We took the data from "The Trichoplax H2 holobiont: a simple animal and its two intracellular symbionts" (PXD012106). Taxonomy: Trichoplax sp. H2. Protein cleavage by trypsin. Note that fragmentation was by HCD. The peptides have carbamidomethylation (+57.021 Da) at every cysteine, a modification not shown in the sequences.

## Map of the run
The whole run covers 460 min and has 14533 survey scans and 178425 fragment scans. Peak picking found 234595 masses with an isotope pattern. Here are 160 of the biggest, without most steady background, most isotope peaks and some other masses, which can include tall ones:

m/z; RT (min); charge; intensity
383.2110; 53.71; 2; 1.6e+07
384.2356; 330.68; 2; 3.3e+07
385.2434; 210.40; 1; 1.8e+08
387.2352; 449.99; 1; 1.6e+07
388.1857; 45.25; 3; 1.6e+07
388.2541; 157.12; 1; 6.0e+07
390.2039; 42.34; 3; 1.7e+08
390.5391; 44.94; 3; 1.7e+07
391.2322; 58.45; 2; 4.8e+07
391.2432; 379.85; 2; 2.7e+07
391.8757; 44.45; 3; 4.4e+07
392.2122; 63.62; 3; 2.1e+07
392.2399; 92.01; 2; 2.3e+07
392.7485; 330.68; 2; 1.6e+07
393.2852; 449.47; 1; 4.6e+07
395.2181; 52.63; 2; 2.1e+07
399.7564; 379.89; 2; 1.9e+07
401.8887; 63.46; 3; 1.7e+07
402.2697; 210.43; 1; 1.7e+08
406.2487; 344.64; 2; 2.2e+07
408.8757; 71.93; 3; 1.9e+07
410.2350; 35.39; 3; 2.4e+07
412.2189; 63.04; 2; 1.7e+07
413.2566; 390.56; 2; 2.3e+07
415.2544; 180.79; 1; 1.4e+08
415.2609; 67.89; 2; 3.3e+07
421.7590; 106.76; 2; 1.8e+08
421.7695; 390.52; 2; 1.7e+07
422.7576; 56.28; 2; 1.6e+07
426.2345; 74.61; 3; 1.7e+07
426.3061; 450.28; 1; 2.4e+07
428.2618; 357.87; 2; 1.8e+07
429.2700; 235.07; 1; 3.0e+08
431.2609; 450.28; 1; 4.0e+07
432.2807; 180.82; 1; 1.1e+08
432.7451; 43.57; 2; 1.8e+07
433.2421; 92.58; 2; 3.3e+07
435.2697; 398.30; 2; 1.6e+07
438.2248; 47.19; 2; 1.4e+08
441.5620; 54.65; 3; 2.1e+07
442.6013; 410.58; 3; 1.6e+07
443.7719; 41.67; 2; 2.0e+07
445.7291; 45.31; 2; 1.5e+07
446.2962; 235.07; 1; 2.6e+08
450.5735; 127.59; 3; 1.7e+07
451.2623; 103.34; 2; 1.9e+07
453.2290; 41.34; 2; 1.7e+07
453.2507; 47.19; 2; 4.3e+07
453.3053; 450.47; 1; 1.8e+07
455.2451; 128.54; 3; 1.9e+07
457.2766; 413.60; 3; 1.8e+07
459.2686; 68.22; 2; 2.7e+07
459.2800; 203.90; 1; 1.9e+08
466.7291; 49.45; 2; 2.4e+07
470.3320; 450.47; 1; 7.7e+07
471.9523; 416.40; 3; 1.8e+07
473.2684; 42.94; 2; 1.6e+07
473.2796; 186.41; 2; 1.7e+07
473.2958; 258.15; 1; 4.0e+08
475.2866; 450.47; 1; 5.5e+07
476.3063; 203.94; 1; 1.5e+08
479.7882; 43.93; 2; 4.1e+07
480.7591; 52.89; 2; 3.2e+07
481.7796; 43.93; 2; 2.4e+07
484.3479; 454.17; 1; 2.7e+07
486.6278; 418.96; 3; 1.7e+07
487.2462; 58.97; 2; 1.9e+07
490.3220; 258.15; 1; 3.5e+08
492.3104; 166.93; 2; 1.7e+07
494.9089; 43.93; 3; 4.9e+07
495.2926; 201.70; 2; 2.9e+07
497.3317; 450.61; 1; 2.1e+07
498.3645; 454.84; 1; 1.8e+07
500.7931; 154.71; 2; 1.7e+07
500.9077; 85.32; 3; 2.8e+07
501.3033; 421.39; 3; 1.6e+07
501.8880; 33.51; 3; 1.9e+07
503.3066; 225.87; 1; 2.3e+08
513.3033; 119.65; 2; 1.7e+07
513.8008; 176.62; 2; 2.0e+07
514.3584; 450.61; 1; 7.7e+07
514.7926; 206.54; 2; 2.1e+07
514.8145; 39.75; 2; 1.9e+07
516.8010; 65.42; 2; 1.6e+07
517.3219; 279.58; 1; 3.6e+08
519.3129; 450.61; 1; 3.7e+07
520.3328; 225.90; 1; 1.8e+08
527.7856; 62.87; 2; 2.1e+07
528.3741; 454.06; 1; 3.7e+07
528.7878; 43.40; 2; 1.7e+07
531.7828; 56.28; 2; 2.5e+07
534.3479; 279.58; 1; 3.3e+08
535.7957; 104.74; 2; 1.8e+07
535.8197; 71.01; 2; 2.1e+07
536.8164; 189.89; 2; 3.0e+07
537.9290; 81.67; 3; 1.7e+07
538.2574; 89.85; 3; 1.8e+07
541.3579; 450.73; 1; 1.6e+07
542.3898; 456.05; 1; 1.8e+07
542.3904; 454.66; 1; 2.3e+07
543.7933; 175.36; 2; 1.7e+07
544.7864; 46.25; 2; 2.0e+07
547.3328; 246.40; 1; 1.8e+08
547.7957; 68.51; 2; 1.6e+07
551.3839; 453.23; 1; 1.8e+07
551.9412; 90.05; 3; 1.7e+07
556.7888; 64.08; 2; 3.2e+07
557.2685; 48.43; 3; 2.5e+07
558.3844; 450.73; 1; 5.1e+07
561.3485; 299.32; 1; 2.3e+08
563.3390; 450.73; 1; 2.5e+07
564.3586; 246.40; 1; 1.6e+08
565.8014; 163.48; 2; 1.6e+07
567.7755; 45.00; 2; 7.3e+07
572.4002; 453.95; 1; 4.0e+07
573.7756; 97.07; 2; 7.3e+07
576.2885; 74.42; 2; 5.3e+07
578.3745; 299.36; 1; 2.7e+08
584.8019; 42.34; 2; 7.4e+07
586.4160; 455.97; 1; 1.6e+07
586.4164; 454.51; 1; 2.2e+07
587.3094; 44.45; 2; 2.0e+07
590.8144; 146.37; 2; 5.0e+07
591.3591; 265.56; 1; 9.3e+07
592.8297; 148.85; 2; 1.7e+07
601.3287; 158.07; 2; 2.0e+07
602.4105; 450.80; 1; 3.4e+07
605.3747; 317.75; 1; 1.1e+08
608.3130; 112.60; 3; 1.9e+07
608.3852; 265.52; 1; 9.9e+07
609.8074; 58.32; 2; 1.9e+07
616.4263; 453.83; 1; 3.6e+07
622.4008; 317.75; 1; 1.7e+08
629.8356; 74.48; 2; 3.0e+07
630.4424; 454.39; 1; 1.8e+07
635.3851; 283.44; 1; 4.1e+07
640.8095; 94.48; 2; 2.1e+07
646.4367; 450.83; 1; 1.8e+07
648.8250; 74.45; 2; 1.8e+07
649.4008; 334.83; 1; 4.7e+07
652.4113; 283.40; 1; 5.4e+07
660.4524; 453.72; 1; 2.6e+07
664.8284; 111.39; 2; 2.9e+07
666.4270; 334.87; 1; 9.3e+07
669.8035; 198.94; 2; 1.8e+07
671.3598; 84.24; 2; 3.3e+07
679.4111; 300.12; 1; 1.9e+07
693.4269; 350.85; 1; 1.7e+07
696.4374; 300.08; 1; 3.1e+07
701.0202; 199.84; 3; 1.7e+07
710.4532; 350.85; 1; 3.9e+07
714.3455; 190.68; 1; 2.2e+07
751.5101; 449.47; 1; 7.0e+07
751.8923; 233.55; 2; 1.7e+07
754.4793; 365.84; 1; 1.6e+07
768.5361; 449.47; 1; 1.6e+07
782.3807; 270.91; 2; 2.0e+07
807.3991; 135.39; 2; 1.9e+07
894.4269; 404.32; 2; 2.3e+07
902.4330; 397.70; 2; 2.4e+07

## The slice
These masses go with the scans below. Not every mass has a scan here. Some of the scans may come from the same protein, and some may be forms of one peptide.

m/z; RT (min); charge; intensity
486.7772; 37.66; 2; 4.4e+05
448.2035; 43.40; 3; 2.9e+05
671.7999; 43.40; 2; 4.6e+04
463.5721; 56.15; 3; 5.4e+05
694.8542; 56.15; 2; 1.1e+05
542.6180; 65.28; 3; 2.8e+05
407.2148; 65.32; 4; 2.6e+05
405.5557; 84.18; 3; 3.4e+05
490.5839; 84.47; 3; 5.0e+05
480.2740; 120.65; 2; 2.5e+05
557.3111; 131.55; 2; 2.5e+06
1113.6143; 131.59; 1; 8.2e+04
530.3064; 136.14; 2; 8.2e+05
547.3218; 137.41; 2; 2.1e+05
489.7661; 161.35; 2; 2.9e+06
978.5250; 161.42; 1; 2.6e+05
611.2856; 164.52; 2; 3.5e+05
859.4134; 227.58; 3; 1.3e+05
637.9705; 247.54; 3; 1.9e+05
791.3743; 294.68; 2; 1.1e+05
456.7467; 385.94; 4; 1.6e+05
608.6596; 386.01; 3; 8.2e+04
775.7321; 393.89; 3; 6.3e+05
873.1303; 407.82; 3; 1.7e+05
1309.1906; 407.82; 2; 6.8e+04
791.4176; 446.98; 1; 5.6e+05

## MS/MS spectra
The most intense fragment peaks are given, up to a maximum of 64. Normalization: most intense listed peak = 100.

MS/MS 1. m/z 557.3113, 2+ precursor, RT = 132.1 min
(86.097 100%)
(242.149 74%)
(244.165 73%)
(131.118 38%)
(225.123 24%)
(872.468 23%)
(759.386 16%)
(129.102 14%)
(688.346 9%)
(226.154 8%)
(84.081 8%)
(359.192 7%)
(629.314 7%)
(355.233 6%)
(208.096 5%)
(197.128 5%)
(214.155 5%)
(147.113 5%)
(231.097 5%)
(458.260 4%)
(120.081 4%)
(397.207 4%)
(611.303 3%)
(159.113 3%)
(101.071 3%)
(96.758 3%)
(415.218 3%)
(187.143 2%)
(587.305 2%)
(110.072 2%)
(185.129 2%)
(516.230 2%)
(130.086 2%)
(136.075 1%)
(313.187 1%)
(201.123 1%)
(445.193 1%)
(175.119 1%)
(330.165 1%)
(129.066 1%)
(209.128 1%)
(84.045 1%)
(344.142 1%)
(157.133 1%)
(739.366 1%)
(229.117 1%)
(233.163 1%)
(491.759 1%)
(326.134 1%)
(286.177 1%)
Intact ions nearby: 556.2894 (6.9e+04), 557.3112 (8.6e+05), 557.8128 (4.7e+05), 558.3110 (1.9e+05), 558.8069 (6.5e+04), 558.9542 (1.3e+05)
What each peak is: 147.113 is y1 +K, 244.165 is y2 +P, 359.192 is y3 +D, 458.260 is y4 +V, 587.305 is y5 +E, 688.346 is y6 +T, 759.386 is y7 +A, 872.468 is y8 +I, 242.149 is b2 +LQ, 355.233 is b3 +I, 129.102 is y1-H2O, 130.086 is y1-NH3, 226.154 is y2-H2O, 491.759 is y9-H2O 2+, 225.123 is b2-NH3, 214.155 is a2, 157.133 is int. IA-CO, 185.129 is int. IA, 201.123 is int. EV-CO, 229.117 is int. EV, 231.097 is int. TE, 286.177 is int. IAT, 313.187 is int. QIA, 326.134 is int. EVD-H2O, 330.165 is int. TEV, 344.142 is int. EVD, 415.218 is int. IATE, 445.193 is int. TEVD, 84.045 is E-H2O immonium, 84.081 is K-NH3 immonium, 86.097 is L/I immonium, 101.071 is Q immonium
Best hit: LQIATEVDPK
ID confidence: 0.99
Protein: Oligomycin sensitivity conferral protein (TRIADDRAFT_63937, B3RXR9, Trichoplax adhaerens)

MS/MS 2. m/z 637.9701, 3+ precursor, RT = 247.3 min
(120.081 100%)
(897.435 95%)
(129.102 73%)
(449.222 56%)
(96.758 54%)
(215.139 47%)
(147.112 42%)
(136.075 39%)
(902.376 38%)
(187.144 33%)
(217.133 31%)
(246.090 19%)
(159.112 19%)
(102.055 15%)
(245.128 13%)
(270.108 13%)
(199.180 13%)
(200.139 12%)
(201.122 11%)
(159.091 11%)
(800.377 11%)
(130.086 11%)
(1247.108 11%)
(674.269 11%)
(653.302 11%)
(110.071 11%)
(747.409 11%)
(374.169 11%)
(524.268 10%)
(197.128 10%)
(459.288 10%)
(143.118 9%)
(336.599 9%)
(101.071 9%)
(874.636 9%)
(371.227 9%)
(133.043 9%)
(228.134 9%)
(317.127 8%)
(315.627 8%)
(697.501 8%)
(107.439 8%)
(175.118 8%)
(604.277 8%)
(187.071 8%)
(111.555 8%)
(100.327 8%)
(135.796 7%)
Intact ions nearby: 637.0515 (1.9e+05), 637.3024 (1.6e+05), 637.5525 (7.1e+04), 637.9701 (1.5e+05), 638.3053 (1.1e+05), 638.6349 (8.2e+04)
What each peak is: 147.112 is y1 +K, 524.268 is y4 +FTE, 653.302 is y5 +E, 800.377 is y6 +F, 897.435 is y7 +P, 449.222 is y7 2+, 674.269 is b6, 902.376 is b8 +LD, 129.102 is y1-H2O, 130.086 is y1-NH3, 374.169 is int. PFE, 102.055 is E immonium, 120.081 is F immonium
Best hit: DSKDNNLDIPFEFTEK
ID confidence: 0.90
Protein: NADH dehydrogenase [ubiquinone] flavoprotein 2, mitochondrial (TRIADDRAFT_24589, B3RVX4, Trichoplax adhaerens)

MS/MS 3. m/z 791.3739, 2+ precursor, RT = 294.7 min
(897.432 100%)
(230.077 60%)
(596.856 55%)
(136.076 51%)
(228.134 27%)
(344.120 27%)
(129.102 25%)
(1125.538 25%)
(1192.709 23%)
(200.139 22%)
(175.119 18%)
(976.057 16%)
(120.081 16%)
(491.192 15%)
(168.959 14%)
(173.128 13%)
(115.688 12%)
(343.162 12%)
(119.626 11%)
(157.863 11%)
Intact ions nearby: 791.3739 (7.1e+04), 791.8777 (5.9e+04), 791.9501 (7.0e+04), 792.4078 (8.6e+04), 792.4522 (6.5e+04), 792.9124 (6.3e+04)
What each peak is: 897.432 is y7, 1125.538 is y9 +DI, 230.077 is b2 +DN, 344.120 is b3 +N, 129.102 is y1-H2O, 200.139 is int. NL-CO, 228.134 is int. NL, 343.162 is int. NLD, 120.081 is F immonium
Best hit: DNNLDIPFEFTEK
ID confidence: 0.90
Protein: NADH dehydrogenase [ubiquinone] flavoprotein 2, mitochondrial (TRIADDRAFT_24589, B3RVX4, Trichoplax adhaerens)

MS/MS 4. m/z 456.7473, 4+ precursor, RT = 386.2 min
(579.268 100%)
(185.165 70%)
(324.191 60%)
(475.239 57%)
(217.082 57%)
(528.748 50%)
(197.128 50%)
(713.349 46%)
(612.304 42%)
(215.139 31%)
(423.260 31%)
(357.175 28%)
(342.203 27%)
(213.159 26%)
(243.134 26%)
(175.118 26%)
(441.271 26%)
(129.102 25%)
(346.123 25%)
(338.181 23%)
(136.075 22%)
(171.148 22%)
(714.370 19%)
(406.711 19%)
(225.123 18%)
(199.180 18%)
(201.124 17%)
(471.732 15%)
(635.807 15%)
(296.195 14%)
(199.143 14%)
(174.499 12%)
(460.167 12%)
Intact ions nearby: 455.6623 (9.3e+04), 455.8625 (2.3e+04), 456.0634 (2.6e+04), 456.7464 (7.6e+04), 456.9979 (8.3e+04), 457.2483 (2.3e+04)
What each peak is: 175.118 is y1 +R, 338.181 is y2 +Y, 475.239 is y3 +H, 612.304 is y4 +H, 713.349 is y5 +T, 357.175 is y5 2+, 406.711 is y6 2+ +V, 528.748 is y8 2+ +DE, 579.268 is y9 2+ +T, 635.807 is y10 2+ +I, 243.134 is b2 +EL, 342.203 is b3 +V, 441.271 is b4 +V, 225.123 is b2-H2O, 324.191 is b3-H2O, 423.260 is b4-H2O, 215.139 is a2, 171.148 is int. VV-CO, 185.165 is int. LV-CO, 199.143 is int. VV, 201.124 is int. VT, 213.159 is int. LV, 217.082 is int. TD, 346.123 is int. TDE, 136.075 is Y immonium
Best hit: ELVVLITDEVTHHYR
ID confidence: 0.99
Protein: glycogenin glucosyltransferase (TRIADDRAFT_30669, B3S7L1, Trichoplax adhaerens)

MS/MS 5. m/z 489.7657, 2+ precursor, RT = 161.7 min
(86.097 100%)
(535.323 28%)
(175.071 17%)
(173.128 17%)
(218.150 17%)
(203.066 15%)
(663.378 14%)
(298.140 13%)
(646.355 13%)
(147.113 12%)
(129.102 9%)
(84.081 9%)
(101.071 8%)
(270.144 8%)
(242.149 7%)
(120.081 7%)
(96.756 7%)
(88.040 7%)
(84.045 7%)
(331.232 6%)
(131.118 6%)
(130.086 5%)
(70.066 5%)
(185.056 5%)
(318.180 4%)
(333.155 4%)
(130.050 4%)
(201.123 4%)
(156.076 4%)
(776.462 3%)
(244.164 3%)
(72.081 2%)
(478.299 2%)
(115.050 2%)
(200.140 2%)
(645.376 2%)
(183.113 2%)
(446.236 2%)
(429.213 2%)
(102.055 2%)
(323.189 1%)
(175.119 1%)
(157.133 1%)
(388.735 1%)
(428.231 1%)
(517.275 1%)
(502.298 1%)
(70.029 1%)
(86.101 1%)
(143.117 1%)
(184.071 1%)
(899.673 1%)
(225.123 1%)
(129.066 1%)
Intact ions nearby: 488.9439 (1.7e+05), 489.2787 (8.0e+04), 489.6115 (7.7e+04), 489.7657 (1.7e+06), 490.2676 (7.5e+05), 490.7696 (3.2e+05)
What each peak is: 147.113 is y1 +K, 218.150 is y2 +A, 331.232 is y3 +I, 478.299 is y4 +F, 535.323 is y5 +G, 663.378 is y6 +Q, 776.462 is y7 +L, 388.735 is y7 2+, 203.066 is b2 +DS, 129.102 is y1-H2O, 130.086 is y1-NH3, 200.140 is y2-H2O, 201.123 is y2-NH3, 646.355 is y6-NH3, 185.056 is b2-H2O, 298.140 is b3-H2O, 88.040 is a1, 175.071 is a2, 242.149 is int. LQ, 318.180 is int. GFI, 333.155 is int. QGF, 446.236 is int. LQGF, 84.045 is Q-NH3 immonium, 84.081 is K-NH3 immonium, 86.097 is L/I immonium, 101.071 is Q immonium, 120.081 is F immonium
Best hit: DSLQGFIAK
ID confidence: 0.99
Protein: Oligomycin sensitivity conferral protein (TRIADDRAFT_63937, B3RXR9, Trichoplax adhaerens)

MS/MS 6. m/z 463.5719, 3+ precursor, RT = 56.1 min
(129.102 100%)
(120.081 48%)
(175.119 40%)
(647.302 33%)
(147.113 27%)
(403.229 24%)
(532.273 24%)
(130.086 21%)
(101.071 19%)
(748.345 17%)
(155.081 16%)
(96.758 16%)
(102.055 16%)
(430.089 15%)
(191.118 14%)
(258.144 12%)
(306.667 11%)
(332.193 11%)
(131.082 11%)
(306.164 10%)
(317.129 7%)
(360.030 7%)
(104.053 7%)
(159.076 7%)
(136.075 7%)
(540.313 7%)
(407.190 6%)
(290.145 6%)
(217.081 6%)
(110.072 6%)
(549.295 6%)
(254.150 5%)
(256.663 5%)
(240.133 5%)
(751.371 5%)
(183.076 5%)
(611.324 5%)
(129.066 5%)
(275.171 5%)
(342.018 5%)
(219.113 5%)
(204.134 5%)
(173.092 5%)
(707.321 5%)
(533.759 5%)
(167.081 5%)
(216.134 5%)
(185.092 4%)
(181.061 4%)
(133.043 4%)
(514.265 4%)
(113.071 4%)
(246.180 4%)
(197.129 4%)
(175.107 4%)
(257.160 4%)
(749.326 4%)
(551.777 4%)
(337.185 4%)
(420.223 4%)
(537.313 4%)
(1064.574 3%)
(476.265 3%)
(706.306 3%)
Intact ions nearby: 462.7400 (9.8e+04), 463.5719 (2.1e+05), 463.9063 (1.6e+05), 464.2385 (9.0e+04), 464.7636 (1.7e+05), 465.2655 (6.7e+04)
What each peak is: 175.119 is y1 +R, 290.145 is y2 +D, 403.229 is y3 +I, 532.273 is y4 +E, 647.302 is y5 +D, 748.345 is y6 +T, 159.076 is b2 +AS, 540.313 is b6, 514.265 is y4-H2O, 131.082 is a2, 240.133 is int. GVT-H2O, 254.150 is int. PGV, 258.144 is int. GVT, 102.055 is E immonium
Best hit: ASKPGVTTDEIDR
ID confidence: 0.99
Protein: Methionine aminopeptidase (TRIADDRAFT_55901, B3RW65, Trichoplax adhaerens)

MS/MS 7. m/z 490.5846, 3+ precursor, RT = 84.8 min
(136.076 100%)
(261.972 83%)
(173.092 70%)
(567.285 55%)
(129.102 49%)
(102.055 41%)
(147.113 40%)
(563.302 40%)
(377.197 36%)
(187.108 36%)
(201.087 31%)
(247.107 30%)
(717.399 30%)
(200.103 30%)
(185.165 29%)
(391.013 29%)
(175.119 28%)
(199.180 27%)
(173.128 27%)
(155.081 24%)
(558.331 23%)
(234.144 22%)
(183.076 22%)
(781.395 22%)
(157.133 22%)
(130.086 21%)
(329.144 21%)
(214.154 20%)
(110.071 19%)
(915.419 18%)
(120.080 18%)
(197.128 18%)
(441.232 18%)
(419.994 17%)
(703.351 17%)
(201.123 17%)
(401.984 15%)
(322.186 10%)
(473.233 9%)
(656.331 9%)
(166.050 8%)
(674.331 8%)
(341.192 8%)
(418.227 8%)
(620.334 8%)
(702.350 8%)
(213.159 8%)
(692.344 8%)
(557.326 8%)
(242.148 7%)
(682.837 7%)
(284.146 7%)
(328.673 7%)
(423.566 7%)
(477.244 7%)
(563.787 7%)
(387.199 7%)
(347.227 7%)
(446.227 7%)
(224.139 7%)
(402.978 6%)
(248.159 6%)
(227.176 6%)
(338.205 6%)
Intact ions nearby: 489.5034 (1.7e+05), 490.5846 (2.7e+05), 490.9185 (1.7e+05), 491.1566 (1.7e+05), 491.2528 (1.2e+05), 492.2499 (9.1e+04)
What each peak is: 147.113 is y1 +K, 341.192 is y3 +GH, 567.285 is y5 +PE, 284.146 is y5 2+, 915.419 is y8 +ANY, 201.087 is b2 +AE, 329.144 is b3 +Q, 129.102 is y1-H2O, 130.086 is y1-NH3, 183.076 is b2-H2O, 173.092 is a2, 102.055 is E immonium, 110.071 is H immonium, 136.076 is Y immonium
Best hit: AEQIIANYPEGHK
ID confidence: 0.99
Protein: NADH dehydrogenase [ubiquinone] flavoprotein 2, mitochondrial (TRIADDRAFT_24589, B3RVX4, Trichoplax adhaerens)

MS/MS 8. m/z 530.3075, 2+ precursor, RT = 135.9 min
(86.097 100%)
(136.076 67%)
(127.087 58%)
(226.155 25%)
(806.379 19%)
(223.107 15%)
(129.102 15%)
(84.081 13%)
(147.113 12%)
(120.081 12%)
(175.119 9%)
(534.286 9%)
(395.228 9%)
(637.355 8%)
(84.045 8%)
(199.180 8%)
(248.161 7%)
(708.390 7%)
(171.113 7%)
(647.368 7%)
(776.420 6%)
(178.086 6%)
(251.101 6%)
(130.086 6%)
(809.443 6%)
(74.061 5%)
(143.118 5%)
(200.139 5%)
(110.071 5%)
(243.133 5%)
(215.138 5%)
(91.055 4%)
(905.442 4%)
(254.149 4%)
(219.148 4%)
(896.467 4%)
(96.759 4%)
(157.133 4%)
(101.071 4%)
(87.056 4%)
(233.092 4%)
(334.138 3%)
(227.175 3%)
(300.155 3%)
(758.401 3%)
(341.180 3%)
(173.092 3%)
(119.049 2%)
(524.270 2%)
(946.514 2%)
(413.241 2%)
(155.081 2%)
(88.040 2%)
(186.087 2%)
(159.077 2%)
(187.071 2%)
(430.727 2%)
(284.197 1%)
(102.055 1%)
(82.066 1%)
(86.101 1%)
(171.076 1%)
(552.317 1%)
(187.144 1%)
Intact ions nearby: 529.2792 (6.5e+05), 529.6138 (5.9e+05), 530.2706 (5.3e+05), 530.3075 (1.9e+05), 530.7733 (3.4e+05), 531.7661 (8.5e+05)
What each peak is: 147.113 is y1 +K, 248.161 is y2 +T, 534.286 is y5 +GQT, 647.368 is y6 +I, 776.420 is y7 +E, 946.514 is y9 +GI, 171.113 is b2 +LG, 284.197 is b3 +I, 413.241 is b4 +E, 129.102 is y1-H2O, 130.086 is y1-NH3, 758.401 is y7-H2O, 395.228 is b4-H2O, 896.467 is b9-NH3, 143.118 is a2, 300.155 is int. GIE, 74.061 is T immonium, 84.045 is E-H2O immonium, 84.081 is K-NH3 immonium, 86.097 is L/I immonium, 101.071 is Q immonium, 102.055 is E immonium
Best hit: LGIEIGQTTK
ID confidence: 0.99
Protein: NADH dehydrogenase [ubiquinone] flavoprotein 2, mitochondrial (TRIADDRAFT_24589, B3RVX4, Trichoplax adhaerens)
Looks chimeric with: YSTALEFTK (2+), giving 251.101 is b2, 524.270 is y4, 637.355 is y5, 708.390 is y6, 809.443 is y7

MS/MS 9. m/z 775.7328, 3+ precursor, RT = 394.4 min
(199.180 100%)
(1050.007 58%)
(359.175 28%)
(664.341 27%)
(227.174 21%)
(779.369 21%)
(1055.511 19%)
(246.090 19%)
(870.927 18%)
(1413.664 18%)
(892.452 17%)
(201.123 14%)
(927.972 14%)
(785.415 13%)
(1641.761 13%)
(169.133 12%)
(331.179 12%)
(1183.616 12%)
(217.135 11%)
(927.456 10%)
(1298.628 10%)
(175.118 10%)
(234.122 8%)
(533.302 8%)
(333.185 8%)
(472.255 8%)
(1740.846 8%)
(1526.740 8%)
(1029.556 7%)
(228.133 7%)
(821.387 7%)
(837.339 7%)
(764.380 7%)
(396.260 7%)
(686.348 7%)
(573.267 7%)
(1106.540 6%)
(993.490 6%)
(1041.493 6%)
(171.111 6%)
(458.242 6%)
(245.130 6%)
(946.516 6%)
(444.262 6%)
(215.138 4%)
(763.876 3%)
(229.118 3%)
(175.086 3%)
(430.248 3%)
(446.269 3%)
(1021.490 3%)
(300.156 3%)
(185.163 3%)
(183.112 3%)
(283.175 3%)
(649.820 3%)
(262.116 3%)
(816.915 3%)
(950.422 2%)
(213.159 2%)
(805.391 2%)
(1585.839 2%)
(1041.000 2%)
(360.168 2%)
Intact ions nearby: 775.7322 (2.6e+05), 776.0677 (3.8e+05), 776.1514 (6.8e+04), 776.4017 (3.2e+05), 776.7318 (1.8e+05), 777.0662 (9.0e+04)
What each peak is: 175.118 is y1 +R, 333.185 is y3 +AS, 446.269 is y4 +I, 533.302 is y5 +S, 664.341 is y6 +M, 779.369 is y7 +D, 892.452 is y8 +I, 1055.511 is y9 +Y, 1183.616 is y10 +K, 1298.628 is y11 +D, 649.820 is y11 2+, 1413.664 is y12 +D, 1526.740 is y13 +I, 763.876 is y13 2+, 1641.761 is y14 +D, 821.387 is y14 2+, 1740.846 is y15 +V, 870.927 is y15 2+, 927.456 is y16 2+ +I, 1021.490 is y18 2+ +GM, 1050.007 is y19 2+ +G, 1106.540 is y20 2+ +I, 227.174 is b2 +II, 472.255 is b5 +GGM, 1041.000 is y19-H2O 2+, 1041.493 is y19-NH3 2+, 199.180 is a2, 444.262 is a5, 171.111 is int. IG, 183.112 is int. SI-H2O, 185.163 is int. IV-CO, 201.123 is int. SI, 213.159 is int. IV, 217.135 is int. MI-CO, 228.133 is int. IGG, 229.118 is int. DI, 245.130 is int. MI, 246.090 is int. GGM, 359.175 is int. IGGM
Best hit: IIGGMIVDIDDKYIDMSIASR
ID confidence: 0.99
Protein: Oligomycin sensitivity conferral protein (TRIADDRAFT_63937, B3RXR9, Trichoplax adhaerens)

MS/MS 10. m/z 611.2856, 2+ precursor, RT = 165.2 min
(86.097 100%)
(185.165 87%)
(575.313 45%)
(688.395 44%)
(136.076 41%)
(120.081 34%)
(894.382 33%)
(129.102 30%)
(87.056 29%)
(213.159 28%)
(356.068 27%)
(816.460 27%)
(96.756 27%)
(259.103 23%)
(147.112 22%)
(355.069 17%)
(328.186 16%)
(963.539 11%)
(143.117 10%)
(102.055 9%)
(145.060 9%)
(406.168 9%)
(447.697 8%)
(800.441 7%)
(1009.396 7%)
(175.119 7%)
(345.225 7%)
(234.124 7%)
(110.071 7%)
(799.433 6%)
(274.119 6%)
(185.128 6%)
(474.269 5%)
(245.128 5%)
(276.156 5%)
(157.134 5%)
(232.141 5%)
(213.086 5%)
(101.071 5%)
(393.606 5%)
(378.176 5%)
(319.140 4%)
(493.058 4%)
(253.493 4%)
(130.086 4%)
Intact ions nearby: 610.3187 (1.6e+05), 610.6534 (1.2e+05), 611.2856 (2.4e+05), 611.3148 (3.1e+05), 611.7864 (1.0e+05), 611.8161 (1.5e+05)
What each peak is: 147.112 is y1 +K, 276.156 is y2 +E, 894.382 is y8, 447.697 is y8 2+, 213.159 is b2 +LV, 328.186 is b3 +D, 129.102 is y1-H2O, 130.086 is y1-NH3, 185.165 is a2, 213.086 is int. DP, 245.128 is int. PF, 86.097 is L/I immonium, 102.055 is E immonium, 120.081 is F immonium
Best hit: LVDPFDSGDEK
ID confidence: 0.90
Protein: glycogenin glucosyltransferase (TRIADDRAFT_30669, B3S7L1, Trichoplax adhaerens)
Looks chimeric with: SGNFQITELGR (2+), giving 145.060 is b2, 175.119 is y1, 232.141 is y2, 259.103 is b3, 345.225 is y3, 406.168 is b4, 474.269 is y4, 575.313 is y5, 688.395 is y6, 816.460 is y7

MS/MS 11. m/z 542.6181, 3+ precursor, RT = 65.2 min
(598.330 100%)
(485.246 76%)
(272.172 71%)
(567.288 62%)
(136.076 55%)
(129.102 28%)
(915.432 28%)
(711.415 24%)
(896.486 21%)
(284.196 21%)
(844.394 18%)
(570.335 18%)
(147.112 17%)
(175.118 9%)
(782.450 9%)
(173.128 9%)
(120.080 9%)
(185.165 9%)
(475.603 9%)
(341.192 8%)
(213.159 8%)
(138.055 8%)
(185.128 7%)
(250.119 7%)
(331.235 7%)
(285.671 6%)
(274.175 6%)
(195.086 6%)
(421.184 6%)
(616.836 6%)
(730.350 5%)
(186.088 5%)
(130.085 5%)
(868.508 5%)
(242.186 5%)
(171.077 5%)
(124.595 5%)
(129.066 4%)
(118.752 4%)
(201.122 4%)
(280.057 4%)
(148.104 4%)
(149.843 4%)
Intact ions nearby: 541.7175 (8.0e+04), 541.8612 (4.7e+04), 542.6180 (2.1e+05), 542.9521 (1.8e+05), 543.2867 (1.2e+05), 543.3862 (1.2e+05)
Relative to scan 7, the neutral mass is about 156.10 Da heavier. Recurring here: scan 7's y1, y3, y5 and y8. Shifted by that mass: scan 7's b3 to 485.246 (b4 here).
What each peak is: 147.112 is y1 +K, 341.192 is y3 +GH, 567.288 is y5 +PE, 730.350 is y6 +Y, 844.394 is y7 +N, 915.432 is y8 +A, 485.246 is b4, 598.330 is b5 +I, 711.415 is b6 +I, 782.450 is b7 +A, 896.486 is b8 +N, 129.102 is y1-H2O, 130.085 is y1-NH3, 570.335 is a5, 185.128 is int. IA, 186.088 is int. AN, 195.086 is int. GH, 421.184 is int. PEGH, 136.076 is Y immonium
Best hit: RAEQIIANYPEGHK
ID confidence: 0.99
Protein: NADH dehydrogenase [ubiquinone] flavoprotein 2, mitochondrial (TRIADDRAFT_24589, B3RVX4, Trichoplax adhaerens)

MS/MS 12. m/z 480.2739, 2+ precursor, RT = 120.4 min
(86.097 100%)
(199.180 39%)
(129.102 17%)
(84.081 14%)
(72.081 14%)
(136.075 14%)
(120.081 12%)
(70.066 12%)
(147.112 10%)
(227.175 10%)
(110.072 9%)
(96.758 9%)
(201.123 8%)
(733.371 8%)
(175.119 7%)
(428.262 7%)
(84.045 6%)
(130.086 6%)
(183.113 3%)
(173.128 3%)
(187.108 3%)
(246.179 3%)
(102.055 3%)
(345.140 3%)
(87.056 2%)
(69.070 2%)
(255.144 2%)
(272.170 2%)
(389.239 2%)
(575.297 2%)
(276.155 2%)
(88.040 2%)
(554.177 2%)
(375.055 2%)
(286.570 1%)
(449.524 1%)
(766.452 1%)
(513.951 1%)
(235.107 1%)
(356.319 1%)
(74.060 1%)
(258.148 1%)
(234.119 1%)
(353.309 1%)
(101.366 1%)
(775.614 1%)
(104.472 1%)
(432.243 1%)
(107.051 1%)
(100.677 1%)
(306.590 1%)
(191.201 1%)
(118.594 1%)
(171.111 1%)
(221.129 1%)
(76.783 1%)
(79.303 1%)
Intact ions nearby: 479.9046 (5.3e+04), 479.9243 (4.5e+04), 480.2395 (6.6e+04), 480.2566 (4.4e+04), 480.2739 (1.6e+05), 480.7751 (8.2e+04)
What each peak is: 147.112 is y1 +K, 276.155 is y2 +E, 389.239 is y3 +I, 575.297 is y5 +AD, 733.371 is y7 +SA, 227.175 is b2 +IL, 129.102 is y1-H2O, 130.086 is y1-NH3, 258.148 is y2-H2O, 199.180 is a2, 173.128 is int. LS-CO, 183.113 is int. LS-H2O, 201.123 is int. LS, 345.140 is int. SAAD, 84.045 is E-H2O immonium, 84.081 is K-NH3 immonium, 86.097 is L/I immonium, 88.040 is D immonium, 102.055 is E immonium
Best hit: ILSAADIEK
ID confidence: 0.95
Protein: Methionine aminopeptidase (TRIADDRAFT_55901, B3RW65, Trichoplax adhaerens)

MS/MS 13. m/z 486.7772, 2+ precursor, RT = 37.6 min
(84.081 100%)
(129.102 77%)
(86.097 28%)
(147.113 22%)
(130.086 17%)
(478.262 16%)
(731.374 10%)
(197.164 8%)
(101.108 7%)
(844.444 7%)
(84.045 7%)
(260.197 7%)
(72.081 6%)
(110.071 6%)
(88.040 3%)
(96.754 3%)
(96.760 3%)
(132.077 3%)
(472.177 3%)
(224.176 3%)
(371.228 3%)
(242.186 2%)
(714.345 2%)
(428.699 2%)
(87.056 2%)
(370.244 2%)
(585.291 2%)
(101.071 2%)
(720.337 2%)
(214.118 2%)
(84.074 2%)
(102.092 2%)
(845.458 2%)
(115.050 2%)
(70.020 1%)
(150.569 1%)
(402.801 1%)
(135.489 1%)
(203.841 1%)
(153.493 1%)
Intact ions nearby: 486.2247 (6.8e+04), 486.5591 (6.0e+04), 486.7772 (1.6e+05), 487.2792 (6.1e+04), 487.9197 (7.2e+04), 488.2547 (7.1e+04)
What each peak is: 147.113 is y1 +K, 260.197 is y2 +L, 731.374 is y6, 844.444 is y7 +L, 242.186 is b2 +KL, 585.291 is b5 +NND, 129.102 is y1-H2O, 130.086 is y1-NH3, 370.244 is y3-H2O, 371.228 is y3-NH3, 714.345 is y6-NH3, 224.176 is b2-H2O, 101.108 is a1, 478.262 is prec-NH3 2+, 472.177 is int. NNDQ, 84.045 is Q-NH3 immonium, 84.081 is K-NH3 immonium, 86.097 is L/I immonium, 87.056 is N immonium, 88.040 is D immonium, 101.071 is Q immonium
Best hit: KLNNDQLK
ID confidence: 0.99
Protein: Oligomycin sensitivity conferral protein (TRIADDRAFT_63937, B3RXR9, Trichoplax adhaerens)

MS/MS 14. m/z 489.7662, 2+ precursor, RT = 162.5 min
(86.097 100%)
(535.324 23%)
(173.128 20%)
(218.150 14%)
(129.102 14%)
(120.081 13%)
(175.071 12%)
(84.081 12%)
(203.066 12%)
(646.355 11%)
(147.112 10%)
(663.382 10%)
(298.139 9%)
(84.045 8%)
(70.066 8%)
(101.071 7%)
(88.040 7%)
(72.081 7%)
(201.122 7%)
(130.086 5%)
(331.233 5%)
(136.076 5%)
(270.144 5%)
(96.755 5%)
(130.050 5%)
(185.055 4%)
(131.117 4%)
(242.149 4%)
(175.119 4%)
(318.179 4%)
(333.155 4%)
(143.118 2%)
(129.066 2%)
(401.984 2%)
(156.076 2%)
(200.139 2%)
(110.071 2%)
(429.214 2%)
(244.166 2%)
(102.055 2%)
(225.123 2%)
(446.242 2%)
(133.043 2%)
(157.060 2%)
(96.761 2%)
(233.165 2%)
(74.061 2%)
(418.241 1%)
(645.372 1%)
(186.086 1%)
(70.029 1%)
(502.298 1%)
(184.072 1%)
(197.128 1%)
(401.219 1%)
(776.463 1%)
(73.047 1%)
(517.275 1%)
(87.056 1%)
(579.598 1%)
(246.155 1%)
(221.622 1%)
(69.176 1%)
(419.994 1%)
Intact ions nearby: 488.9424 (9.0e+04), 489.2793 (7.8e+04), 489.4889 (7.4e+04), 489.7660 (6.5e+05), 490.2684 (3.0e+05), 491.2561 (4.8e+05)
Same precursor as scan 5. The peaks in common include that scan's b2, y1, y2, y3, y5, y6 and y7.
What each peak is: 147.112 is y1 +K, 218.150 is y2 +A, 331.233 is y3 +I, 535.324 is y5 +GF, 663.382 is y6 +Q, 776.463 is y7 +L, 203.066 is b2 +DS, 129.102 is y1-H2O, 130.086 is y1-NH3, 200.139 is y2-H2O, 201.122 is y2-NH3, 646.355 is y6-NH3, 185.055 is b2-H2O, 298.139 is b3-H2O, 88.040 is a1, 175.071 is a2, 186.086 is int. QG, 242.149 is int. LQ, 318.179 is int. GFI, 333.155 is int. QGF, 446.242 is int. LQGF, 84.045 is Q-NH3 immonium, 84.081 is K-NH3 immonium, 86.097 is L/I immonium, 101.071 is Q immonium, 120.081 is F immonium
Best hit: DSLQGFIAK
ID confidence: 0.99
Protein: Oligomycin sensitivity conferral protein (TRIADDRAFT_63937, B3RXR9, Trichoplax adhaerens)

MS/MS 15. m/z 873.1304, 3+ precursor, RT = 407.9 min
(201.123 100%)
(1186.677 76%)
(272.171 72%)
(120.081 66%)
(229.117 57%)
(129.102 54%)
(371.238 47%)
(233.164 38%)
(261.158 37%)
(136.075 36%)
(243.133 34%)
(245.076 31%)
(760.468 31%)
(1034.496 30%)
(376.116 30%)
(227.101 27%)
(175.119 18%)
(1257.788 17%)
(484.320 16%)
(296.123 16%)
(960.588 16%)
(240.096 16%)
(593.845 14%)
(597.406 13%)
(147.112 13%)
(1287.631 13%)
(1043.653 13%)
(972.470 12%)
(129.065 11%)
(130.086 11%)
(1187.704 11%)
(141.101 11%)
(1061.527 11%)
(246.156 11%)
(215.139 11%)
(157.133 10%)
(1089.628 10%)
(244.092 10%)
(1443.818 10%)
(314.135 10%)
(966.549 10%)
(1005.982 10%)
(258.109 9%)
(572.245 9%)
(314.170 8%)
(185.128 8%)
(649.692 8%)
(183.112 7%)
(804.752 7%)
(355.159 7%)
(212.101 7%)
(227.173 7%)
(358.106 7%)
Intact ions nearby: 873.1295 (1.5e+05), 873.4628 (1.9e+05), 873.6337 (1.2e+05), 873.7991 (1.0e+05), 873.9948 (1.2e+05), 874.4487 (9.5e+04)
What each peak is: 175.119 is y1 +R, 272.171 is y2 +P, 371.238 is y3 +V, 484.320 is y4 +L, 597.406 is y5 +L, 760.468 is y6 +Y, 960.588 is y8 +SL, 1089.628 is y9 +E, 1186.677 is y10 +P, 593.845 is y10 2+, 261.158 is b2 +FL, 972.470 is b9-H2O, 233.164 is a2, 157.133 is int. LA-CO, 183.112 is int. SL-H2O, 185.128 is int. LA, 201.123 is int. SL, 215.139 is int. LE-CO, 227.101 is int. PE, 227.173 is int. LL, 229.117 is int. EV, 240.096 is int. EQ-H2O, 243.133 is int. LE, 245.076 is int. DE, 258.109 is int. EQ, 296.123 is int. PES-H2O, 314.135 is int. PES, 314.170 is int. ALE, 355.159 is int. EQP, 120.081 is F immonium, 136.075 is Y immonium
Best hit: FLLADDEVSALEQPESLYLLVPR
ID confidence: 0.99
Protein: Autophagy protein 5 (TRIADDRAFT_53173, B3RNI0, Trichoplax adhaerens)

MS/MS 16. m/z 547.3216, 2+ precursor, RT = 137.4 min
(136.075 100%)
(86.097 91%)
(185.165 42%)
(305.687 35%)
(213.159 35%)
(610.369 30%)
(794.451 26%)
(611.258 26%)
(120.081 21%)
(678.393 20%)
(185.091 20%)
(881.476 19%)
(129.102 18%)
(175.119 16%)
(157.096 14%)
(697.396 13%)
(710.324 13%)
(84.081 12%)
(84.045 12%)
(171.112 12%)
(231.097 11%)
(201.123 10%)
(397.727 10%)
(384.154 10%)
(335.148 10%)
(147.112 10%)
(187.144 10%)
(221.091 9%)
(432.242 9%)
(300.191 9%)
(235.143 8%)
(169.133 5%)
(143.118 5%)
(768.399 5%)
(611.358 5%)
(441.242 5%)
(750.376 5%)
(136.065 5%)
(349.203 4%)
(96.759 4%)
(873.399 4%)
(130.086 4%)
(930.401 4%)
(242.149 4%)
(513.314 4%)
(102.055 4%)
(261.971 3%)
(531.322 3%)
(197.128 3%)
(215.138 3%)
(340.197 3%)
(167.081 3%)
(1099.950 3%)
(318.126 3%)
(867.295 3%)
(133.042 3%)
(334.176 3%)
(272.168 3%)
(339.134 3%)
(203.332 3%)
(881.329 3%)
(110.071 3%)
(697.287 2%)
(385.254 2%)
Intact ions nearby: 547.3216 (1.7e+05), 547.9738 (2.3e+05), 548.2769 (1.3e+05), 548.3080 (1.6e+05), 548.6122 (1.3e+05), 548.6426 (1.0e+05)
What each peak is: 175.119 is y1 +R, 272.168 is y2 +P, 385.254 is y3 +L, 513.314 is y5 +GA, 610.369 is y6 +P, 305.687 is y6 2+, 697.396 is y7 +S, 349.203 is y7 2+, 794.451 is y8 +P, 397.727 is y8 2+, 881.476 is y9 +S, 441.242 is y9 2+, 213.159 is b2 +VL, 300.191 is b3 +S, 340.197 is y7-H2O 2+, 432.242 is y9-H2O 2+, 185.165 is a2, 157.096 is int. SP-CO, 167.081 is int. SP-H2O, 185.091 is int. SP, 201.123 is int. LS, 242.149 is int. GAL, 86.097 is L/I immonium
Best hit: VLSPSPGALPR
ID confidence: 0.99
Protein: Protein CLP1 homolog (TRIADDRAFT_54844, B3RT55, Trichoplax adhaerens)

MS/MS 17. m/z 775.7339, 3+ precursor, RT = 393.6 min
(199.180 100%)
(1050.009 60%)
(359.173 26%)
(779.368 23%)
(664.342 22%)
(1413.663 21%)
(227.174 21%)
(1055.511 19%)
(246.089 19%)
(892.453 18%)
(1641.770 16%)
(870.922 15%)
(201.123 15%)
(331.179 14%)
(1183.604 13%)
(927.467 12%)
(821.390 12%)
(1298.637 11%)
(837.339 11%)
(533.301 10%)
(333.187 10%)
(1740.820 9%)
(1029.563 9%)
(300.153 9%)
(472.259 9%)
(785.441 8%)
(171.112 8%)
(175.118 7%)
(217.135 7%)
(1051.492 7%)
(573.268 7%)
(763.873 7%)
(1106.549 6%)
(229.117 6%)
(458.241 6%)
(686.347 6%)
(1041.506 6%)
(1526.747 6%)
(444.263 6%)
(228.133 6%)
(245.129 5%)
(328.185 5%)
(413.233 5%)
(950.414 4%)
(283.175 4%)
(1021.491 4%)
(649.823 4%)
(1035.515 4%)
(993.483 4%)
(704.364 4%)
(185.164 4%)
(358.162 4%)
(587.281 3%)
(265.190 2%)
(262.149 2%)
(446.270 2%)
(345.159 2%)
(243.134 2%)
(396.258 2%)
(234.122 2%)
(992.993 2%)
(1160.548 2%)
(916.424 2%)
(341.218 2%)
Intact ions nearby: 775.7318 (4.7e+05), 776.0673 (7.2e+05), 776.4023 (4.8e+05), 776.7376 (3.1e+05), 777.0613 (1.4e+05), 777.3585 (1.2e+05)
The same precursor as scan 9. Shared peaks include scan 9's y14, y14 2+, y15, y15 2+, y16 2+, y18 2+, y19 2+ and y20 2+.
What each peak is: 175.118 is y1 +R, 262.149 is y2 +S, 333.187 is y3 +A, 446.270 is y4 +I, 533.301 is y5 +S, 664.342 is y6 +M, 779.368 is y7 +D, 892.453 is y8 +I, 1055.511 is y9 +Y, 1183.604 is y10 +K, 1298.637 is y11 +D, 649.823 is y11 2+, 1413.663 is y12 +D, 1526.747 is y13 +I, 763.873 is y13 2+, 1641.770 is y14 +D, 821.390 is y14 2+, 1740.820 is y15 +V, 870.922 is y15 2+, 927.467 is y16 2+ +I, 992.993 is y17 2+ +M, 1021.491 is y18 2+ +G, 1050.009 is y19 2+ +G, 1106.549 is y20 2+ +I, 227.174 is b2 +II, 341.218 is b4 +GG, 472.259 is b5 +M, 1041.506 is y19-NH3 2+, 199.180 is a2, 444.263 is a5, 171.112 is int. IG, 201.123 is int. SI, 217.135 is int. MI-CO, 228.133 is int. IGG, 229.117 is int. DI, 245.129 is int. MI, 246.089 is int. GGM, 328.185 is int. IVD, 359.173 is int. IGGM
Best hit: IIGGMIVDIDDKYIDMSIASR
ID confidence: 0.99
Protein: Oligomycin sensitivity conferral protein (TRIADDRAFT_63937, B3RXR9, Trichoplax adhaerens)

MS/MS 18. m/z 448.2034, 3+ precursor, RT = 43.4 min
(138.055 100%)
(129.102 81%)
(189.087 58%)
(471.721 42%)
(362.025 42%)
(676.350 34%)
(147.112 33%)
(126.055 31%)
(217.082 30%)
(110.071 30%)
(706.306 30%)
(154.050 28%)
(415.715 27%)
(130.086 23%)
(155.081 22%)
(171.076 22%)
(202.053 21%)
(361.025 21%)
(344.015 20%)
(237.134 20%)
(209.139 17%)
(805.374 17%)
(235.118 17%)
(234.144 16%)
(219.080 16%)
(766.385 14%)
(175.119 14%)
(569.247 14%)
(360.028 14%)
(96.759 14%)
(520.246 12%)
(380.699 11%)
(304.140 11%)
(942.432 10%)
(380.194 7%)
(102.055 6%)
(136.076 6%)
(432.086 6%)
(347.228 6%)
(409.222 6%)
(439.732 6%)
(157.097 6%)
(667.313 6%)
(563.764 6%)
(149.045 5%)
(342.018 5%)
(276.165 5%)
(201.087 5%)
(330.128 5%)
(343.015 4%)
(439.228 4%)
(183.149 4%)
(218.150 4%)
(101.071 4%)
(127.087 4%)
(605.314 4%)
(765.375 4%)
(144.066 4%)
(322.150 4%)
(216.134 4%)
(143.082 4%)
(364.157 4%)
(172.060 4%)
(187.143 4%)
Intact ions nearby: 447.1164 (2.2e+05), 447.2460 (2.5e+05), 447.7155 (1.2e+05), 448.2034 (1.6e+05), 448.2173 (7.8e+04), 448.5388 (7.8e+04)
What each peak is: 175.119 is y1 +R, 409.222 is y3 +SF, 569.247 is y4 +C, 706.306 is y5 +H, 805.374 is y6 +V, 942.432 is y7 +H, 471.721 is y7 2+, 520.246 is y8 2+ +P, 563.764 is y9 2+ +S, 217.082 is b2 +SE, 189.087 is a2, 304.140 is int. SPH-H2O, 322.150 is int. SPH, 102.055 is E immonium, 110.071 is H immonium
Best hit: SESPHVHCSFR
ID confidence: 0.99
Protein: tRNA (cytosine(34)-C(5))-methyltransferase (TRIADDRAFT_19981, B3RJG2, Trichoplax adhaerens)

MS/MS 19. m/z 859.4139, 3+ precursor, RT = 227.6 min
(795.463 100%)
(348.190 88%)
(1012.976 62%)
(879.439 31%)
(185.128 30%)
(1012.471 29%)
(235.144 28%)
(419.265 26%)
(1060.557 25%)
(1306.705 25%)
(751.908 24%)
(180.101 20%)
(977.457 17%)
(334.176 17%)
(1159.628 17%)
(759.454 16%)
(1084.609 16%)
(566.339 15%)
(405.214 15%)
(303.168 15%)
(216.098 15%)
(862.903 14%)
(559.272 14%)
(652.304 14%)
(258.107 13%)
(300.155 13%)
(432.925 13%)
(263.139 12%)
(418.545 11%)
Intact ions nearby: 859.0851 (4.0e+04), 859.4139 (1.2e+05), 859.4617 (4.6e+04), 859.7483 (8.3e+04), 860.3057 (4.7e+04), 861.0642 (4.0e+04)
What each peak is: -
Best hit: no confident match

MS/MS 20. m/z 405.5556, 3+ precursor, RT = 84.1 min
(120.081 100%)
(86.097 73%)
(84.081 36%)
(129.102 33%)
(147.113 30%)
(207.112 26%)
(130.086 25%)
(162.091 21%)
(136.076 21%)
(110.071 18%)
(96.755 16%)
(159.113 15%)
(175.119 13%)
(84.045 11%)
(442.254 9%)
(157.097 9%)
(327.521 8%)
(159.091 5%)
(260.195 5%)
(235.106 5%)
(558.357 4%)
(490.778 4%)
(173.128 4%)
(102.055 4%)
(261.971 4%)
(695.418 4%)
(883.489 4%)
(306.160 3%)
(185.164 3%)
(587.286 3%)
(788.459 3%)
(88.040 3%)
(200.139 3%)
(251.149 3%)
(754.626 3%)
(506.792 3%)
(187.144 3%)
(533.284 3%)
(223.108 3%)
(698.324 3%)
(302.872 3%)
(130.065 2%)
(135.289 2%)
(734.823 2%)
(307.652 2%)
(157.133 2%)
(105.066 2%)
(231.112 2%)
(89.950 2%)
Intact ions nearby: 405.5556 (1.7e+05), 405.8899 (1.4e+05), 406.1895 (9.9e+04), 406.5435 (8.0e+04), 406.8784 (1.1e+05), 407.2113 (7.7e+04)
What each peak is: 147.113 is y1 +K, 260.195 is y2 +L, 187.144 is y3 2+ +L, 558.357 is y5 +GQ, 695.418 is y6 +H, 883.489 is y8 +ST, 442.254 is y8 2+, 490.778 is y9 2+ +P, 327.521 is y9 3+, 235.106 is b2 +FS, 129.102 is y1-H2O, 130.086 is y1-NH3, 207.112 is a2, 84.045 is Q-NH3 immonium, 84.081 is K-NH3 immonium, 86.097 is L/I immonium, 110.071 is H immonium, 120.081 is F immonium
Best hit: FSPSTHGQLLK
ID confidence: 0.99
Protein: tRNA (cytosine(34)-C(5))-methyltransferase (TRIADDRAFT_19981, B3RJG2, Trichoplax adhaerens)

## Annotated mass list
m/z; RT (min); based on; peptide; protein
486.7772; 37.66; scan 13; KLNNDQLK; Oligomycin sensitivity conferral protein (B3RXR9)
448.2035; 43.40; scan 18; SESPHVHCSFR; tRNA (cytosine(34)-C(5))-methyltransferase (B3RJG2)
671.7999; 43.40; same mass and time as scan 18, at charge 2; SESPHVHCSFR; tRNA (cytosine(34)-C(5))-methyltransferase (B3RJG2)
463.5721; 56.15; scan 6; ASKPGVTTDEIDR; Methionine aminopeptidase (B3RW65)
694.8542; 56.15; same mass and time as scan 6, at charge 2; ASKPGVTTDEIDR; Methionine aminopeptidase (B3RW65)
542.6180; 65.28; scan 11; RAEQIIANYPEGHK; NADH dehydrogenase [ubiquinone] flavoprotein 2, mitochondrial (B3RVX4)
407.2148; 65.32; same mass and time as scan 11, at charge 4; RAEQIIANYPEGHK; NADH dehydrogenase [ubiquinone] flavoprotein 2, mitochondrial (B3RVX4)
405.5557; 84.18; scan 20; FSPSTHGQLLK; tRNA (cytosine(34)-C(5))-methyltransferase (B3RJG2)
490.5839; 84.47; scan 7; AEQIIANYPEGHK; NADH dehydrogenase [ubiquinone] flavoprotein 2, mitochondrial (B3RVX4)
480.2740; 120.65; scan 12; ILSAADIEK; Methionine aminopeptidase (B3RW65)
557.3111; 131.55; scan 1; LQIATEVDPK; Oligomycin sensitivity conferral protein (B3RXR9)
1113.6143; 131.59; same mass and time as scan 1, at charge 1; LQIATEVDPK; Oligomycin sensitivity conferral protein (B3RXR9)
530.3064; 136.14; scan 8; LGIEIGQTTK; NADH dehydrogenase [ubiquinone] flavoprotein 2, mitochondrial (B3RVX4)
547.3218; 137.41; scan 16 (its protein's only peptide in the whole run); VLSPSPGALPR; Protein CLP1 homolog (B3RT55) (rests on one peptide)
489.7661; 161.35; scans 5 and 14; DSLQGFIAK; Oligomycin sensitivity conferral protein (B3RXR9)
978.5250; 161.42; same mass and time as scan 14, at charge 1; DSLQGFIAK; Oligomycin sensitivity conferral protein (B3RXR9)
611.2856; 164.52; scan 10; LVDPFDSGDEK; glycogenin glucosyltransferase (B3S7L1)
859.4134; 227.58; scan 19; unlabelled; -
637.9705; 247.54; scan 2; DSKDNNLDIPFEFTEK; NADH dehydrogenase [ubiquinone] flavoprotein 2, mitochondrial (B3RVX4)
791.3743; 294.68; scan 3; DNNLDIPFEFTEK; NADH dehydrogenase [ubiquinone] flavoprotein 2, mitochondrial (B3RVX4)
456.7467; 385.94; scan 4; ELVVLITDEVTHHYR; glycogenin glucosyltransferase (B3S7L1)
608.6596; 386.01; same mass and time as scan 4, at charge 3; ELVVLITDEVTHHYR; glycogenin glucosyltransferase (B3S7L1)
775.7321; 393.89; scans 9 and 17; IIGGMIVDIDDKYIDMSIASR; Oligomycin sensitivity conferral protein (B3RXR9)
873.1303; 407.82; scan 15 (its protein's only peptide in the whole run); FLLADDEVSALEQPESLYLLVPR; Autophagy protein 5 (B3RNI0) (rests on one peptide)
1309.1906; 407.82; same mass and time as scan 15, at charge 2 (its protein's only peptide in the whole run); FLLADDEVSALEQPESLYLLVPR; Autophagy protein 5 (B3RNI0) (rests on one peptide)
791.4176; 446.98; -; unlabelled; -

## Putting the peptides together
- Scans 1, 5, 9, 13, 14 and 17: 4 peptides of Oligomycin sensitivity conferral protein (TRIADDRAFT_63937, B3RXR9, Trichoplax adhaerens). These scans cover residues 158-165, 169-177 and 181-211 of its 223 residues.
- Scans 2, 3, 7, 8 and 11: 5 peptides of NADH dehydrogenase [ubiquinone] flavoprotein 2, mitochondrial (TRIADDRAFT_24589, B3RVX4, Trichoplax adhaerens). These scans cover residues 3-18, 22-35 and 116-125 of its 209 residues.
- Scans 4 and 10: 2 peptides of glycogenin glucosyltransferase (TRIADDRAFT_30669, B3S7L1, Trichoplax adhaerens). These scans cover residues 36-50 and 62-72 of its 295 residues.
- Scans 6 and 12: 2 peptides of Methionine aminopeptidase (TRIADDRAFT_55901, B3RW65, Trichoplax adhaerens). These scans cover residues 117-125 and 143-155 of its 378 residues.
- Scans 18 and 20: 2 peptides of tRNA (cytosine(34)-C(5))-methyltransferase (TRIADDRAFT_19981, B3RJG2, Trichoplax adhaerens). These scans cover residues 556-566 and 605-615 of its 704 residues.